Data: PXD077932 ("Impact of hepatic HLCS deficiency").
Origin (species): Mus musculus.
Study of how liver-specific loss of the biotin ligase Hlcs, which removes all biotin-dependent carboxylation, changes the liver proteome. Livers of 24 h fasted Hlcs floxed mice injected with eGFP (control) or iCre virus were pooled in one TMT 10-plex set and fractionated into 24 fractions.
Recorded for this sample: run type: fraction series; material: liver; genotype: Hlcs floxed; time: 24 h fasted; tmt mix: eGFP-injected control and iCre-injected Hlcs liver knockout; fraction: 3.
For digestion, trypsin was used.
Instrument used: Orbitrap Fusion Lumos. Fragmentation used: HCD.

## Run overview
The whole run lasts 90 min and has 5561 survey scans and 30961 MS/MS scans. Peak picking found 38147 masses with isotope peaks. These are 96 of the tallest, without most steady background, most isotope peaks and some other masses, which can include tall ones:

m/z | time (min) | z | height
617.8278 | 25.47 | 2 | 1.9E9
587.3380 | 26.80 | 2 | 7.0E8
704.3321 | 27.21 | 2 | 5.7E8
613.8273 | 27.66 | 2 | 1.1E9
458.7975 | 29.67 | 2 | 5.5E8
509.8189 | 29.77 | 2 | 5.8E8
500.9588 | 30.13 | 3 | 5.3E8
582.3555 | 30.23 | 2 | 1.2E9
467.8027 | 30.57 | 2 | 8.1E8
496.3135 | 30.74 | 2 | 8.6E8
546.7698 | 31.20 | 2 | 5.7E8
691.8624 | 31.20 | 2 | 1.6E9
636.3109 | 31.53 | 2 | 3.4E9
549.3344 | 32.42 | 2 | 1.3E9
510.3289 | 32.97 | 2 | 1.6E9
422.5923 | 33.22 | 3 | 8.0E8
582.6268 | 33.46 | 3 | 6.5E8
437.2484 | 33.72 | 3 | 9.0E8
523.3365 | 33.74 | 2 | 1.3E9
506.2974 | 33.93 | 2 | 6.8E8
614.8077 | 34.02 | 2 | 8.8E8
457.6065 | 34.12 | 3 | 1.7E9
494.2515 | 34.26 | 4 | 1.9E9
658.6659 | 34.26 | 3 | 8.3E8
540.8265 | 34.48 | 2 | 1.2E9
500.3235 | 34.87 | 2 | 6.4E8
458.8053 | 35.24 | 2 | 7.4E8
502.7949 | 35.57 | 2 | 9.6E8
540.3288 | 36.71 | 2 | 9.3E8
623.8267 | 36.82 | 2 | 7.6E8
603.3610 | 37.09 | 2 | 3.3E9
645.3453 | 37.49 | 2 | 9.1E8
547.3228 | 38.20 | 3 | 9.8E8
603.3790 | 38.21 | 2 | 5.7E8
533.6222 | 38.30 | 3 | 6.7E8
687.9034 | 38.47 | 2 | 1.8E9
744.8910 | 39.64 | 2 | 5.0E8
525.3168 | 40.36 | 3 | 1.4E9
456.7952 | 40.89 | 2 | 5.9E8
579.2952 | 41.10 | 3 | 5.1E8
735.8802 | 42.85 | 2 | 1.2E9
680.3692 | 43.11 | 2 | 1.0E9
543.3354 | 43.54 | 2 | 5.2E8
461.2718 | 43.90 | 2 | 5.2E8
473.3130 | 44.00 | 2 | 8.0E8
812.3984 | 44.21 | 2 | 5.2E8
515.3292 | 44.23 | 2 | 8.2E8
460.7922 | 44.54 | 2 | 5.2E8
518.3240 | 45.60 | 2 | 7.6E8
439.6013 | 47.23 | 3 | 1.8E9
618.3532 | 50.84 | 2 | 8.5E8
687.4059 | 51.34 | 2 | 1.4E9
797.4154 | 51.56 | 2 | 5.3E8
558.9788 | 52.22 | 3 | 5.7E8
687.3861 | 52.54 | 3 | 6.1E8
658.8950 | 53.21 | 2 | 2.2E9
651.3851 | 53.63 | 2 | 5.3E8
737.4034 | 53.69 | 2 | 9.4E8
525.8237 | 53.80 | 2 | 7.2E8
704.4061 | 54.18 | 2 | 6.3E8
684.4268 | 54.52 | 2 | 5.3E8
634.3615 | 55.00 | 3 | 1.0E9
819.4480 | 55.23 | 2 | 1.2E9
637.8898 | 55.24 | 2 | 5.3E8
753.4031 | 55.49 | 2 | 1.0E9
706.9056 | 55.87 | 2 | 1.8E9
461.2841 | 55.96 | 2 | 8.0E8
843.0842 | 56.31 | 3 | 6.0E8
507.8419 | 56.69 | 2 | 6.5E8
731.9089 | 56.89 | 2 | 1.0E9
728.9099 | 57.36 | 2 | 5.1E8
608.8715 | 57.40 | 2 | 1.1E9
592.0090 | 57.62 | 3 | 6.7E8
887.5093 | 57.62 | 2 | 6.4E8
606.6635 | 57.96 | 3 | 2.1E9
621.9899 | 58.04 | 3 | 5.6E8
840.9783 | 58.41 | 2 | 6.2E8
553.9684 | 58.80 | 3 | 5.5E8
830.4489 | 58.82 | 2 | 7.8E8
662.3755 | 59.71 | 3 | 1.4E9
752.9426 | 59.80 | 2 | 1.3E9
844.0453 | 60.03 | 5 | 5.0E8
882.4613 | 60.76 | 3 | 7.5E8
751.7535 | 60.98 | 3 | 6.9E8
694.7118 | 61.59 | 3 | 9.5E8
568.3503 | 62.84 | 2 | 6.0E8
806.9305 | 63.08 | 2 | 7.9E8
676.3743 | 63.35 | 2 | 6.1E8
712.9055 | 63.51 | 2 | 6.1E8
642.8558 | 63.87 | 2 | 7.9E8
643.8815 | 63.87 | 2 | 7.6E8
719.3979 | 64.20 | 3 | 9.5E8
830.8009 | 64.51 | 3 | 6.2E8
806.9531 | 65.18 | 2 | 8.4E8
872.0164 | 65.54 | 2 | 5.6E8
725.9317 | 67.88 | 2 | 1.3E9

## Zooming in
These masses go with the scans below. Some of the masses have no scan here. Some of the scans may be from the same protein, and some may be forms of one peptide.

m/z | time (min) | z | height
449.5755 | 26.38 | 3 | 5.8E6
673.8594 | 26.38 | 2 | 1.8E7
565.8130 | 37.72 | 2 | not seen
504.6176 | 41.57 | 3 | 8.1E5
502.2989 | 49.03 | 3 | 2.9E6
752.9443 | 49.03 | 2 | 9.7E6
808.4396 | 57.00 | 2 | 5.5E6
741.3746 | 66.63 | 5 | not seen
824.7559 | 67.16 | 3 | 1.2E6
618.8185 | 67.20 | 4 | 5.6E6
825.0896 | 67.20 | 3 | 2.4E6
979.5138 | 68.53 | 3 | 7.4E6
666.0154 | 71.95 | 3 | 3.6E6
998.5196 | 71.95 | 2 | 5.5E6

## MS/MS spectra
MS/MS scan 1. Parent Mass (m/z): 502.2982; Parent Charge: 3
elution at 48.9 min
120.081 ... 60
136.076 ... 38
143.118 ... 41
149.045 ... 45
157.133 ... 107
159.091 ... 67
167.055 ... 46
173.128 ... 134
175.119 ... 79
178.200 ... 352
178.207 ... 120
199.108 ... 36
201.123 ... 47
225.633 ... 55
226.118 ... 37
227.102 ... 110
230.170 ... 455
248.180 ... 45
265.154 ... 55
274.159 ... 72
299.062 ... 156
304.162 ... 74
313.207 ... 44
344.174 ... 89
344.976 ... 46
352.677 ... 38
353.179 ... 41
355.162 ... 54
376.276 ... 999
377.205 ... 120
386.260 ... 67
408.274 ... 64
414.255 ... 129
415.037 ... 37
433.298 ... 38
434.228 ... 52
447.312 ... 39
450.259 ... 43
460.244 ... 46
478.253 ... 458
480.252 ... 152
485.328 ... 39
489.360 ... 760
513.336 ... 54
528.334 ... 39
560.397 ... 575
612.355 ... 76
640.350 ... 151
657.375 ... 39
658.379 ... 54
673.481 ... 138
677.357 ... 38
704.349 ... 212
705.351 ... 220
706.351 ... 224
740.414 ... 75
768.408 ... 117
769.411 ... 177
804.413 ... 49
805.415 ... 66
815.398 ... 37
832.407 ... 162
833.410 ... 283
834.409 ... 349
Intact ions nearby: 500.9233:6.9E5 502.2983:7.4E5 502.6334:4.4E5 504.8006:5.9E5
Peak annotations: y1 +K[+229.1629] at 376.276 | y2 +I at 489.360 | y3 +A at 560.397 | y4 +L at 673.481 | b1 +[+229.1629]-M[+15.9949] at 377.205 | b2 +T at 478.253 | b4 +PE at 704.349 | b5 +Q at 832.407 | b2-CH4SO at 414.255 | b2-H2O at 460.244 | b4-CH4SO at 640.350 | b5-CH4SO at 768.408 | a2 at 450.259 | a5 at 804.413 | int TP at 199.108 | int PE at 227.102 | int PEQ at 355.162 | tag ion at 230.170
Best match: [+229.1629]-M[+15.9949]TPEQLAIK[+229.1629] (99%)
From: 26S proteasome non-ATPase regulatory subunit 14 (Psmd14, O35593)

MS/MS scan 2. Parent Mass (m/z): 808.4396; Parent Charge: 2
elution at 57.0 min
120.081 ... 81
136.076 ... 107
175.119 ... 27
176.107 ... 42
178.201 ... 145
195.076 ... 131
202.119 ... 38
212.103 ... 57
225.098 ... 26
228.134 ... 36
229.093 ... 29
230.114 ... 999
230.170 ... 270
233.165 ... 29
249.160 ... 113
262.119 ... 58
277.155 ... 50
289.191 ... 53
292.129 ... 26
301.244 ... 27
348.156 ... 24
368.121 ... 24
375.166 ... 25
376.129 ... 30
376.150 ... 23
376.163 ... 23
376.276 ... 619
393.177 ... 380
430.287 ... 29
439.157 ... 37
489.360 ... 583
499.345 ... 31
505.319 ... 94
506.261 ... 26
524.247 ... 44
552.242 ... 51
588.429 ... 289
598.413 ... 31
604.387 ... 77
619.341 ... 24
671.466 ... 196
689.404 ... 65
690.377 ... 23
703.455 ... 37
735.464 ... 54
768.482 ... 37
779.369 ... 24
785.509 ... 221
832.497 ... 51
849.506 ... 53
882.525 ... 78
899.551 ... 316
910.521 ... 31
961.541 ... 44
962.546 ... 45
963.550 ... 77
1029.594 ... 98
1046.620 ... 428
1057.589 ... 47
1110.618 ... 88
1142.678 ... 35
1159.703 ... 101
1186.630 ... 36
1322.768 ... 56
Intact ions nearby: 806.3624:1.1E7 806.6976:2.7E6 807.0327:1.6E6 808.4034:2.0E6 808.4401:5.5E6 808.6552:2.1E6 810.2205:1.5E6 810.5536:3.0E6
Peak annotations: y1 +K[+229.1629] at 376.276 | y2 +L at 489.360 | y3 +V at 588.429 | y4 +M[+15.9949] at 735.464 | y5 +N at 849.506 | y6 +N at 963.550 | y7 +F at 1110.618 | b2 +TQ at 230.114 | b3 +Y at 393.177 | b4 +I at 506.261 | y4-CH4SO at 671.466 | y5-CH4SO at 785.509 | y6-CH4SO at 899.551 | y7-CH4SO at 1046.620 | y8-CH4SO at 1159.703 | y9-CH4SO at 1322.768 | b2-H2O at 212.103 | b3-H2O at 375.166 | b3-NH3 at 376.150 | a2 at 202.119 | int NN at 229.093 | int YI-CO at 249.160 | int FN at 262.119 | int YI at 277.155 | int QY at 292.129 | int NNM[+15.9949] at 376.129 | int FNN at 376.163 | imm F at 120.081 | imm Y at 136.076 | tag ion at 230.170
Best match: TQYIFNNM[+15.9949]VLK[+229.1629] (99%)
From: Alpha-mannosidase 2 (Man2a1, P27046)

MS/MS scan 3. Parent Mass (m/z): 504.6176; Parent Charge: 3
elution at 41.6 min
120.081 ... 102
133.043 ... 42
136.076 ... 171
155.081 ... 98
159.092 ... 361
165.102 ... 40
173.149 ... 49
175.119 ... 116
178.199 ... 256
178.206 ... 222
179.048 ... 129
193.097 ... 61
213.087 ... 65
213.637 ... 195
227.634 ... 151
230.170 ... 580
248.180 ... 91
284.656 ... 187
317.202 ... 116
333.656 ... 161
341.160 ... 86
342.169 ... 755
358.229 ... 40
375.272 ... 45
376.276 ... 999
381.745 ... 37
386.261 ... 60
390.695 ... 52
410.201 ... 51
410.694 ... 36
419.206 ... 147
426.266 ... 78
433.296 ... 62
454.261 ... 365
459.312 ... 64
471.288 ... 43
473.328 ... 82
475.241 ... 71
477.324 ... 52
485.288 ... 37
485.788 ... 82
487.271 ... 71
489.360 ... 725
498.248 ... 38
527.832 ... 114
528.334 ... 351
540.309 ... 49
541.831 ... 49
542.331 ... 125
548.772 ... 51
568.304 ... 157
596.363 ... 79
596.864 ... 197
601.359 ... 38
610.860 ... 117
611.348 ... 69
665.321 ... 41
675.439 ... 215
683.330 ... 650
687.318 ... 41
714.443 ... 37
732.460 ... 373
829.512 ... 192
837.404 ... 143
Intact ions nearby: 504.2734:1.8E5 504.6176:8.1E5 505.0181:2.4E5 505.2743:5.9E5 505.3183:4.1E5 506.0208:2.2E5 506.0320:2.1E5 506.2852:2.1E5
Peak annotations: y1 +K[+229.1629] at 376.276 | y2 +L at 489.360 | y3 +W at 675.439 | y4 +G at 732.460 | y5 +P at 829.512 | b1 +[+229.1629]-S at 317.202 | b2 +H at 454.261 | b2++ at 227.634 | b3 +N at 568.304 | b3++ at 284.656 | b4 +D at 683.330 | b4++ at 342.169 | b5++ +P at 390.695 | b6 +G at 837.404 | b6++ at 419.206 | b4-H2O at 665.321 | b4-NH3++ at 333.656 | b6-H2O++ at 410.201 | b6-NH3++ at 410.694 | a2 at 426.266 | a3 at 540.309 | int PG at 155.081 | int DP at 213.087 | int PGW at 341.160 | imm W at 159.092 | tag ion at 230.170
Best match: [+229.1629]-SHNDPGWLK[+229.1629] (98%)
From: Alpha-mannosidase 2 (Man2a1, P27046) (or a close relative)

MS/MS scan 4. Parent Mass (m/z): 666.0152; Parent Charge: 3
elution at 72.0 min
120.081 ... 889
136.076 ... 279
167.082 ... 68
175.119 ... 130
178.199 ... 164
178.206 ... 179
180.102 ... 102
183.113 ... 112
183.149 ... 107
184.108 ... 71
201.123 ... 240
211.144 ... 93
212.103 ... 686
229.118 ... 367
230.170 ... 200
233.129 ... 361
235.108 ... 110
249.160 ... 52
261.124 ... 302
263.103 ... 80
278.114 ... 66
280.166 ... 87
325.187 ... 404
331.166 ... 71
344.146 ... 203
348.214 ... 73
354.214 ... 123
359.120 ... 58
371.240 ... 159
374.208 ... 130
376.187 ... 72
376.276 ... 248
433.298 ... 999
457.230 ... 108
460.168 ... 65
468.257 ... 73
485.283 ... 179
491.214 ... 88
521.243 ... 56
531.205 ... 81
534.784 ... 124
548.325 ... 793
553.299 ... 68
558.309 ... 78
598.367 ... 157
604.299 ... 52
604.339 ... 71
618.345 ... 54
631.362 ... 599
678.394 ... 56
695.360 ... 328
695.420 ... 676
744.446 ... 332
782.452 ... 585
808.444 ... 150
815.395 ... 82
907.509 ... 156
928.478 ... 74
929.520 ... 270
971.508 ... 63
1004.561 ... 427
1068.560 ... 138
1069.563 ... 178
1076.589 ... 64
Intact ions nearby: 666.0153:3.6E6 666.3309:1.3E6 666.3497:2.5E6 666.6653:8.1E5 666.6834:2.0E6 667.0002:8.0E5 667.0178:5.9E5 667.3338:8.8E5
Peak annotations: y1 +K[+229.1629] at 376.276 | y2 +G at 433.298 | y3 +D at 548.325 | y4 +M[+15.9949] at 695.360 | y5 +L at 808.444 | y6 +Y at 971.508 | y7 +P at 1068.560 | y7++ at 534.784 | b2 +LD at 229.118 | b4 +LD at 457.230 | b5 +F at 604.299 | b7 +PN at 815.395 | b8 +L at 928.478 | y4-CH4SO at 631.362 | y5-CH4SO at 744.446 | y6-CH4SO at 907.509 | y7-CH4SO at 1004.561 | a2 at 201.123 | int PNL at 325.187 | int DLD at 344.146 | int LPY at 374.208 | int LDF at 376.187 | int DLDF at 491.214 | int PYLM[+15.9949] at 521.243 | imm F at 120.081 | imm Y at 136.076 | tag ion at 230.170 | y7 M+1 at 1069.563
Best match: LDLDFPNLPYLM[+15.9949]DGK[+229.1629] (99%)
From: Glutathione S-transferase Mu 5 (Gstm5, P48774)

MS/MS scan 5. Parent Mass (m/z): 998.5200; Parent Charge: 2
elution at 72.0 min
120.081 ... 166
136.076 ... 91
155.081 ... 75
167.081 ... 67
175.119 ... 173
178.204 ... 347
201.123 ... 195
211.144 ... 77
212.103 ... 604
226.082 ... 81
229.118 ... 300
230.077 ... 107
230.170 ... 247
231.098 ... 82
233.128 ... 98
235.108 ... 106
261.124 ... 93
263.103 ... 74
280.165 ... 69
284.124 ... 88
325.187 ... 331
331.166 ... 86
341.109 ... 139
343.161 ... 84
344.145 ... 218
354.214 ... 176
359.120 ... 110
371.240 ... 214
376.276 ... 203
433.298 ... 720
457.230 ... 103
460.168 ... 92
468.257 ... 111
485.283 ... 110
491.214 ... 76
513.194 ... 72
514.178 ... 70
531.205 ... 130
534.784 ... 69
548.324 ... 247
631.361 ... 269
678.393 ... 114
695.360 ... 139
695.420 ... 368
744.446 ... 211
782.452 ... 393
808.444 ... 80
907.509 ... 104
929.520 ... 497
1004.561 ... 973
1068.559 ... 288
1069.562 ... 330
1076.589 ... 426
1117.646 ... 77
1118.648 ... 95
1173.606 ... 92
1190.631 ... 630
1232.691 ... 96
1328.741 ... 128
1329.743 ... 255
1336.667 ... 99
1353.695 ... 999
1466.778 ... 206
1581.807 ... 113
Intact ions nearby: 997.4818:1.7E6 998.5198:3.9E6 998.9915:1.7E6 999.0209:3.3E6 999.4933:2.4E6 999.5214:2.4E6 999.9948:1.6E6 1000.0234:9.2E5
The same neutral mass as scan 4, in a different charge state and at about the same time. Recurring here: that scan's b4, y1, y2, y3, y4, y5, y7 and y7++.
Peak annotations: y1 +K[+229.1629] at 376.276 | y2 +G at 433.298 | y3 +D at 548.324 | y4 +M[+15.9949] at 695.360 | y5 +L at 808.444 | y7 +PY at 1068.559 | y7++ at 534.784 | b2 +LD at 229.118 | b4 +LD at 457.230 | y4-CH4SO at 631.361 | y5-CH4SO at 744.446 | y6-CH4SO at 907.509 | y7-CH4SO at 1004.561 | y8-CH4SO at 1117.646 | y10-CH4SO at 1328.741 | a2 at 201.123 | imm F at 120.081 | imm Y at 136.076 | tag ion at 230.170 | y7 M+1 at 1069.562 | y8-CH4SO M+1 at 1118.648
Best match: LDLDFPNLPYLM[+15.9949]DGK[+229.1629] (98%)
From: Glutathione S-transferase Mu 5 (Gstm5, P48774)

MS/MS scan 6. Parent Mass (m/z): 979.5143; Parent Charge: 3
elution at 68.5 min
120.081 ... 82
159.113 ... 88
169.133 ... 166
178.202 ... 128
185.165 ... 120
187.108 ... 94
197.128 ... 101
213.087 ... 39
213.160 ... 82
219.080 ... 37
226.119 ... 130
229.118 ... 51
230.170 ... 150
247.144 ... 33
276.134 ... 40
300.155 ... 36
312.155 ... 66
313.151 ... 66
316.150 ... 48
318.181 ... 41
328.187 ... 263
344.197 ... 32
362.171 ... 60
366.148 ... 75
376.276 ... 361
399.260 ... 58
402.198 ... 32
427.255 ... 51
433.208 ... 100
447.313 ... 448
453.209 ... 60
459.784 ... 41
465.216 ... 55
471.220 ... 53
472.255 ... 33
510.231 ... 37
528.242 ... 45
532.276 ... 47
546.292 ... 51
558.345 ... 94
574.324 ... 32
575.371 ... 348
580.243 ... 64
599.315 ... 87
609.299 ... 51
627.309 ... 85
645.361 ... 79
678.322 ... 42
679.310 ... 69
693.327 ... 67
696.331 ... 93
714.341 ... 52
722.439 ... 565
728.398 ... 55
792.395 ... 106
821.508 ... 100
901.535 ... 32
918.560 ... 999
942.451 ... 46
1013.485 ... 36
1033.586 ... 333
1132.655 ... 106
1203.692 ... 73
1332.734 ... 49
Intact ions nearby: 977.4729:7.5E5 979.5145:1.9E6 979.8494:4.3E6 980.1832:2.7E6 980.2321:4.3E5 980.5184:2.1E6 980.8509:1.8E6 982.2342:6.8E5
Peak annotations: y1 +K[+229.1629] at 376.276 | y2 +A at 447.313 | y3 +Q at 575.371 | y4 +F at 722.439 | y5 +V at 821.508 | y6 +P at 918.560 | y6++ at 459.784 | y7 +D at 1033.586 | y8 +V at 1132.655 | y9 +A at 1203.692 | y10 +E at 1332.734 | b2 +VI at 213.160 | b3 +D at 328.187 | b4 +V at 427.255 | b5 +F at 574.324 | b6 +A at 645.361 | b7 +M[+15.9949] at 792.395 | y3-NH3 at 558.345 | y6-NH3 at 901.535 | b7-CH4SO at 728.398 | a2 at 185.165 | a4 at 399.260 | int VS-CO at 159.113 | int PV-CO at 169.133 | int VS at 187.108 | int PV at 197.128 | int DP at 213.087 | int AM[+15.9949] at 219.080 | int PQ at 226.119 | int ID at 229.118 | int VF at 247.144 | int FQ at 276.134 | int VEA at 300.155 | int VDP at 312.155 | int PQS at 313.151 | int SVE at 316.150 | int VFA at 318.181 | int PVF at 344.197 | int DVF at 362.171 | int FAM[+15.9949] at 366.148 | int DVFA at 433.208 | int VFAM[+15.9949] at 465.216 | int PQSGT at 471.220 | int PVFQ at 472.255 | int PQSGTG at 528.242 | imm F at 120.081 | tag ion at 230.170
Best match: VIDVFAM[+15.9949]PQSGTGVSVEAVDPVFQAK[+229.1629] (99%)
From: 26S proteasome non-ATPase regulatory subunit 14 (Psmd14, O35593)

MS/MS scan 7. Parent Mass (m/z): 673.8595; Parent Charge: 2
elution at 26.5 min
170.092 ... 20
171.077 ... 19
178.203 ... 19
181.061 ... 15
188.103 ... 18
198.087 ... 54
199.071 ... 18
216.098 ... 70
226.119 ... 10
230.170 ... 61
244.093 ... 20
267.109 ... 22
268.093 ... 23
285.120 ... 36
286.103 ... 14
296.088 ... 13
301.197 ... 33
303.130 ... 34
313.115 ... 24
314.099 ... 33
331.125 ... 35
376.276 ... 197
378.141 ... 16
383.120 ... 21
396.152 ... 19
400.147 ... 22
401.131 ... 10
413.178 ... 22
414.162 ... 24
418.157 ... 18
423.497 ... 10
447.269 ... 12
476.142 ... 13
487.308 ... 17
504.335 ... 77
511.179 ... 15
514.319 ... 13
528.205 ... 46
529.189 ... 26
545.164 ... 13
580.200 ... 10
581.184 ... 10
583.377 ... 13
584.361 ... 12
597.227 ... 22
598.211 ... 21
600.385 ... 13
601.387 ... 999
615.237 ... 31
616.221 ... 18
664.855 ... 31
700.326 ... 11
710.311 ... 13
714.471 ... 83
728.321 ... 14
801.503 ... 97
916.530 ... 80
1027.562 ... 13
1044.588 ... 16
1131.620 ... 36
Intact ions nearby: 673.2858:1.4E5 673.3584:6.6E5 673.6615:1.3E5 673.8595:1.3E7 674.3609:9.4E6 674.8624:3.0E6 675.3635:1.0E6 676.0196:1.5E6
Peak annotations: y1 +K[+229.1629] at 376.276 | y2 +Q at 504.335 | y3 +P at 601.387 | y4 +L at 714.471 | y5 +S at 801.503 | y6 +D at 916.530 | y7 +Q at 1044.588 | y8 +S at 1131.620 | b2 +QS at 216.098 | b3 +S at 303.130 | y2-NH3 at 487.308 | y3-H2O at 583.377 | y3-NH3 at 584.361 | y7-NH3 at 1027.562 | b2-H2O at 198.087 | b2-NH3 at 199.071 | b3-H2O at 285.120 | b3-NH3 at 286.103 | b4-H2O at 413.178 | b4-NH3 at 414.162 | b5-H2O at 528.205 | b5-NH3 at 529.189 | b6-H2O at 615.237 | b6-NH3 at 616.221 | b7-H2O at 728.321 | a2 at 188.103 | precursor-H2O++ at 664.855 | int PQ at 226.119 | int QD at 244.093 | int SQD-H2O at 313.115 | int SQD at 331.125 | int SSQD at 418.157 | tag ion at 230.170
Best match: QSSQDSLPQK[+229.1629] (99%)
From: Alpha-mannosidase 2 (Man2a1, P27046)

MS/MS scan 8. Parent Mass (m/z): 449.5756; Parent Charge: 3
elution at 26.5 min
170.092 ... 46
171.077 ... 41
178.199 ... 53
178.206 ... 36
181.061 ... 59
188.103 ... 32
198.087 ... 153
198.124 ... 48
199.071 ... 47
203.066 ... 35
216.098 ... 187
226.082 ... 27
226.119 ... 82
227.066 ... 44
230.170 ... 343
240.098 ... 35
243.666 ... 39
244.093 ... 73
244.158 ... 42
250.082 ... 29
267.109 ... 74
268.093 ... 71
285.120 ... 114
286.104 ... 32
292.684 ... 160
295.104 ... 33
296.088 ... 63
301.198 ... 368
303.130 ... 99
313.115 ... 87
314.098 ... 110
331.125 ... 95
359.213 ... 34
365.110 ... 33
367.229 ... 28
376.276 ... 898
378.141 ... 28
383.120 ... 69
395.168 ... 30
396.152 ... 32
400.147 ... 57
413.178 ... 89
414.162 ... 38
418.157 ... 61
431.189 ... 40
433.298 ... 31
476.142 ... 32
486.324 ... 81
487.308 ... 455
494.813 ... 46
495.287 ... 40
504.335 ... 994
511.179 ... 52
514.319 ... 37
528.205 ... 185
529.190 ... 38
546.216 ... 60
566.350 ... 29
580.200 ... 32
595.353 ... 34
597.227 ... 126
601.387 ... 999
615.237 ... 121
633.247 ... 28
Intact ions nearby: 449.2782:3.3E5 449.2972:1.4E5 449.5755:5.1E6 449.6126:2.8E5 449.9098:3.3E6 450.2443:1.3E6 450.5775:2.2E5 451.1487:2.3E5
Same neutral mass as scan 7, at another charge and at about the same time. Shared peaks include that scan's b2, b3, y1, y2 and y3.
Peak annotations: y1 +K[+229.1629] at 376.276 | y2 +Q at 504.335 | y3 +P at 601.387 | y3++ at 301.198 | b2 +QS at 216.098 | b3 +S at 303.130 | b4 +Q at 431.189 | b5 +D at 546.216 | b6 +S at 633.247 | y2-H2O at 486.324 | y2-NH3 at 487.308 | y2-NH3++ at 244.158 | y3-NH3++ at 292.684 | b2-H2O at 198.087 | b2-NH3 at 199.071 | b3-H2O at 285.120 | b3-NH3 at 286.104 | b4-H2O at 413.178 | b4-NH3 at 414.162 | b5-H2O at 528.205 | b5-NH3 at 529.190 | b6-H2O at 615.237 | a2 at 188.103 | int PQ-CO at 198.124 | int DS at 203.066 | int PQ at 226.119 | int QD at 244.093 | int SQD-H2O at 313.115 | int SQD at 331.125 | int SSQD at 418.157 | tag ion at 230.170
Best match: QSSQDSLPQK[+229.1629] (99%)
From: Alpha-mannosidase 2 (Man2a1, P27046)

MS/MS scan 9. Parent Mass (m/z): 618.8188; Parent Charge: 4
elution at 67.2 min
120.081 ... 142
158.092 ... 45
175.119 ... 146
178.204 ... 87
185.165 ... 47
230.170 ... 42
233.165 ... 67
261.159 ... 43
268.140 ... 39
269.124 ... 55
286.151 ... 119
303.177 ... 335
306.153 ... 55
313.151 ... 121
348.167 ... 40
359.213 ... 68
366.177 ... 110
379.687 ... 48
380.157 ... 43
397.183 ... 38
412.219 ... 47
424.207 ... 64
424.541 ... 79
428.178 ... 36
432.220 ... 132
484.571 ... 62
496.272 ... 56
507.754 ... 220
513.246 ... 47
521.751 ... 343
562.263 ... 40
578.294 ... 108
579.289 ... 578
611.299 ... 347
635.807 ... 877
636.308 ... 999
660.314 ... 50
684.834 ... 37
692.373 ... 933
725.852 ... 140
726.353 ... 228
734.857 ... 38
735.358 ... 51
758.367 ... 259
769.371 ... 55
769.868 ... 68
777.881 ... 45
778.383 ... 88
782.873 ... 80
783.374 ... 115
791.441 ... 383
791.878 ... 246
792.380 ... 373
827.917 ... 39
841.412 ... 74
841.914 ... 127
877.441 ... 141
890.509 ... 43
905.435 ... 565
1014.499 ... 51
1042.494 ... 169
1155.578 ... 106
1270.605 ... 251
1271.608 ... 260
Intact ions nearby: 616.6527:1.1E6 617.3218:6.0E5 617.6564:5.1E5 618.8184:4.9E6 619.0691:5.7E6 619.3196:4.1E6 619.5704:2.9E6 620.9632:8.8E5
Peak annotations: y1 +R at 175.119 | y2 +Q at 303.177 | y3 +E at 432.220 | y4 +F at 579.289 | y5 +L at 692.373 | y6 +V at 791.441 | y7 +V at 890.509 | b1 +[+229.1629]-E at 359.213 | b2 +H at 496.272 | b3 +D at 611.299 | b3++ at 306.153 | b4 +F at 758.367 | b4++ at 379.687 | b5 +F at 905.435 | b6 +H at 1042.494 | b6++ at 521.751 | b6+++ at 348.167 | b7 +L at 1155.578 | b7++ at 578.294 | b8 +D at 1270.605 | b8++ at 635.807 | b8+++ at 424.207 | b10++ +PT at 734.857 | b11++ +N at 791.878 | b12++ +V at 841.412 | y1-NH3 at 158.092 | y2-NH3 at 286.151 | y4-NH3 at 562.263 | b10-H2O++ at 725.852 | b11-H2O++ at 782.873 | a5 at 877.441 | a6 at 1014.499 | int LF-CO at 233.165 | int LF at 261.159 | int PTN at 313.151 | int HLD at 366.177 | int PTNV at 412.219 | int DPTN at 428.178 | int FHLD at 513.246 | imm F at 120.081 | tag ion at 230.170 | b8+++ M+1 at 424.541 | b8++ M+1 at 636.308 | b10-H2O++ M+1 at 726.353 | b10++ M+1 at 735.358 | b11-H2O++ M+1 at 783.374 | b11++ M+1 at 792.380 | b12++ M+1 at 841.914 | b8 M+1 at 1271.608
Best match: [+229.1629]-EHDFFHLDPTNVVLFEQR (99%)
From: UDP-N-acetylhexosamine pyrophosphorylase-like protein 1 (Uap1l1, Q3TW96)

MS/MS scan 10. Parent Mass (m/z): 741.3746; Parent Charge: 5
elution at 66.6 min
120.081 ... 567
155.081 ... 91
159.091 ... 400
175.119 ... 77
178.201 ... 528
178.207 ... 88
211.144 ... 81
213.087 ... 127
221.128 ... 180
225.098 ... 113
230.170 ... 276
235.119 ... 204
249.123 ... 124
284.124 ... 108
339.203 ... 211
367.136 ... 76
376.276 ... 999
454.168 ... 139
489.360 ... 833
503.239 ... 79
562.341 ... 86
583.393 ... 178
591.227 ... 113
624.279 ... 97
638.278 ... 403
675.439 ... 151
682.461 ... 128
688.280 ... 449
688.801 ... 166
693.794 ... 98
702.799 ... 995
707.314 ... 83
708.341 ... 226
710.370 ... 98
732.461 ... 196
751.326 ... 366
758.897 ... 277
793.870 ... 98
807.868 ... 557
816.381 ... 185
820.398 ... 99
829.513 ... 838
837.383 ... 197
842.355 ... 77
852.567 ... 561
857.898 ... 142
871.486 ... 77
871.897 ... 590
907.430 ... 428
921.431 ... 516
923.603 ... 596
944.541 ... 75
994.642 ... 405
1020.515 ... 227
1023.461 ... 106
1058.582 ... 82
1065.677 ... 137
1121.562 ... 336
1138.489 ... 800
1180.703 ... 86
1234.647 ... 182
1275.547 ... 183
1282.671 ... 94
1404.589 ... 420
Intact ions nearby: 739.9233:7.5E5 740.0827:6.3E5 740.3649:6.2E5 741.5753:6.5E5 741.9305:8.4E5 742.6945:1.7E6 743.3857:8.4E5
Relative to scan 3, this peptide measures about 2191.01 Da heavier. The peaks in common include scan 3's y1, y2, y3, y4 and y5.
Peak annotations: y1 +K[+229.1629] at 376.276 | y2 +L at 489.360 | y3 +W at 675.439 | y4 +G at 732.461 | y5 +P at 829.513 | y6 +D at 944.541 | y7 +N at 1058.582 | y9 +SH at 1282.671 | y10++ +H at 710.370 | y11++ +P at 758.897 | b4 at 708.341 | b5 +E at 837.383 | b6 +W at 1023.461 | b7 +D at 1138.489 | b8 +H at 1275.547 | b8++ at 638.278 | b9 +E at 1404.589 | b9++ at 702.799 | b10++ +P at 751.326 | b11++ +L at 807.868 | b12++ +Q at 871.897 | b13++ +V at 921.431 | b9-H2O++ at 693.794 | int PG at 155.081 | int PL at 211.144 | int DP at 213.087 | int HS at 225.098 | int PH at 235.119 | int PLQ at 339.203 | int HND at 367.136 | int SHND at 454.168 | int PHSHND at 688.280 | imm F at 120.081 | imm W at 159.091 | tag ion at 230.170
Best match: [+229.1629]-YEADEWDHEPLQVFVVPHSHNDPGWLK[+229.1629] (99%)
From: Alpha-mannosidase 2 (Man2a1, P27046)

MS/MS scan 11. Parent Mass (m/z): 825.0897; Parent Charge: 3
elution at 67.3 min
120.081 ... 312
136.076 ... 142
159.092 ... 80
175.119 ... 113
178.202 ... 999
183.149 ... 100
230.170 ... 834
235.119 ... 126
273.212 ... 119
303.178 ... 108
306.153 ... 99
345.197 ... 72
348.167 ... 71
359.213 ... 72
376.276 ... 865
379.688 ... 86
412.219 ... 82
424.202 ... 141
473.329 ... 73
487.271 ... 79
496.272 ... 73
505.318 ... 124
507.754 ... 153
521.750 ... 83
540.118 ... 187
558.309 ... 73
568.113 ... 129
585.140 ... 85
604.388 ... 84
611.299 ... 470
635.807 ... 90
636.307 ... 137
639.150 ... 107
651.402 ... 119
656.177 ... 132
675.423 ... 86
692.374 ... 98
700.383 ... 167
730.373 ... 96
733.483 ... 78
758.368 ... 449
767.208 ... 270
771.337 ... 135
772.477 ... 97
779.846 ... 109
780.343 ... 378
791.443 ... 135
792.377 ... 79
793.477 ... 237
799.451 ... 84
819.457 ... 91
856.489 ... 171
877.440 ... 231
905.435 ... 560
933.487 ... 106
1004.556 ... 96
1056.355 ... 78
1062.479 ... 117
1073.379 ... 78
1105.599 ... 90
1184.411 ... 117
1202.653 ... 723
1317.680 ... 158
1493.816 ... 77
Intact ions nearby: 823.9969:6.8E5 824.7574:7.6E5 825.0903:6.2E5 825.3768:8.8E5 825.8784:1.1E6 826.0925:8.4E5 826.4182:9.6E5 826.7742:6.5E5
Peak annotations: y1 +R at 175.119 | y2 +Q at 303.178 | y5 +LFE at 692.374 | y6 +V at 791.443 | y8 +NV at 1004.556 | y9 +T at 1105.599 | y10 +P at 1202.653 | y11 +D at 1317.680 | b1 +[+229.1629]-E at 359.213 | b2 +H at 496.272 | b3 +D at 611.299 | b3++ at 306.153 | b4 +F at 758.368 | b4++ at 379.688 | b5 +F at 905.435 | b6++ +H at 521.750 | b8++ +LD at 635.807 | a4 at 730.373 | a5 at 877.440 | int PTNV at 412.219 | imm F at 120.081 | tag ion at 230.170 | b8++ M+1 at 636.307
Best match: [+229.1629]-EHDFFHLDPTNVVLFEQR selected as M+1 (99%)
From: UDP-N-acetylhexosamine pyrophosphorylase-like protein 1 (Uap1l1, Q3TW96)

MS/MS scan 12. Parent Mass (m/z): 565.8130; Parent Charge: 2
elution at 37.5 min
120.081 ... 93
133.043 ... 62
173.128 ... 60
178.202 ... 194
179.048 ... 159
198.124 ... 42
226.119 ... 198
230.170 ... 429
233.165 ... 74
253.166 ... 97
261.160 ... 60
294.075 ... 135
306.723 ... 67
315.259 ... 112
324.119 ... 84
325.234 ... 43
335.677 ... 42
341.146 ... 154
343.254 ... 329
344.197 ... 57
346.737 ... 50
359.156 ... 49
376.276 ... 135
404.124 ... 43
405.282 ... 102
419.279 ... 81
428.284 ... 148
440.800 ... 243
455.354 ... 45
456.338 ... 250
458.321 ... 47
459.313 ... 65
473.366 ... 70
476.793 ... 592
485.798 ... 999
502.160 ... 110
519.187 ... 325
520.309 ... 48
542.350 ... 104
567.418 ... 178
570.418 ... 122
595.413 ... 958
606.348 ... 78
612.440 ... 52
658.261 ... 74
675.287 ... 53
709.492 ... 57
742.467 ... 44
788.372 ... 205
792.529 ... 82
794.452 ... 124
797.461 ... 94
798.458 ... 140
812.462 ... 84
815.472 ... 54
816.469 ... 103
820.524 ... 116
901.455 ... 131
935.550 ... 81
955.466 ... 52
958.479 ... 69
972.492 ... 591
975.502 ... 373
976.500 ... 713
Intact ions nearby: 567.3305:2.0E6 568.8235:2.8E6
Peak annotations: y1 +C[+57.0215] at 179.048 | y2 +D at 294.075 | y4 +PQ at 519.187 | y5 +R at 675.287 | y6 +L at 788.372 | b1 +[+229.1629]-L at 343.254 | b2 +L at 456.338 | b3 +R at 612.440 | b4 +P at 709.492 | b5++ +Q at 419.279 | b6++ +D at 476.793 | y3-H2O at 404.124 | y4-NH3 at 502.160 | y5-NH3 at 658.261 | b3-NH3 at 595.413 | b4-NH3++ at 346.737 | b5-NH3 at 820.524 | b6-NH3 at 935.550 | a1 at 315.259 | int PQD at 341.146 | imm C(cam) at 133.043 | tag ion at 230.170
Best match: [+229.1629]-LLRPQDC[+57.0215] (99%)
From: UDP-N-acetylhexosamine pyrophosphorylase-like protein 1 (Uap1l1, Q3TW96)

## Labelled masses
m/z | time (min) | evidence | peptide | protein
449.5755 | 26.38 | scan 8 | QSSQDSLPQK[+229.1629] | Man2a1
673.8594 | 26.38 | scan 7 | QSSQDSLPQK[+229.1629] | Man2a1
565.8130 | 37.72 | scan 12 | [+229.1629]-LLRPQDC[+57.0215] | Uap1l1
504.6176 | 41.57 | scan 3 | [+229.1629]-SHNDPGWLK[+229.1629] | Man2a1 (or a close relative)
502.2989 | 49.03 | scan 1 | [+229.1629]-M[+15.9949]TPEQLAIK[+229.1629] | Psmd14
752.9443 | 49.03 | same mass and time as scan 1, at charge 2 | [+229.1629]-M[+15.9949]TPEQLAIK[+229.1629] | Psmd14
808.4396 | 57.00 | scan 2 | TQYIFNNM[+15.9949]VLK[+229.1629] | Man2a1
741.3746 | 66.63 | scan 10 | [+229.1629]-YEADEWDHEPLQVFVVPHSHNDPGWLK[+229.1629] | Man2a1
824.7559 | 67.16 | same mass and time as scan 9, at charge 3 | [+229.1629]-EHDFFHLDPTNVVLFEQR | Uap1l1
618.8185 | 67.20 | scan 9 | [+229.1629]-EHDFFHLDPTNVVLFEQR | Uap1l1
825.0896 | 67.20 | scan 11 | [+229.1629]-EHDFFHLDPTNVVLFEQR selected as M+1 | Uap1l1
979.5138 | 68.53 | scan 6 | VIDVFAM[+15.9949]PQSGTGVSVEAVDPVFQAK[+229.1629] | Psmd14
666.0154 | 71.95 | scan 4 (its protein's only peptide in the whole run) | LDLDFPNLPYLM[+15.9949]DGK[+229.1629] | Gstm5 (rests on one peptide)
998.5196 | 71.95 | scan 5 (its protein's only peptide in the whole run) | LDLDFPNLPYLM[+15.9949]DGK[+229.1629] | Gstm5 (rests on one peptide)

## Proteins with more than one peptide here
- Scans 1 and 6: 2 peptides of 26S proteasome non-ATPase regulatory subunit 14 (Psmd14, O35593). These scans cover residues 69-94 and 265-273 of its 310 residues.
- Scans 2, 3, 7, 8 and 10: 4 peptides of Alpha-mannosidase 2 (Man2a1, P27046). These scans cover residues 155-181, 191-201 and 628-637 of its 1150 residues. 1 of the peptides could also come from a close relative.
- Scans 9, 11 and 12: 2 peptides of UDP-N-acetylhexosamine pyrophosphorylase-like protein 1 (Uap1l1, Q3TW96). These scans cover residues 183-200 and 501-507 of its 507 residues.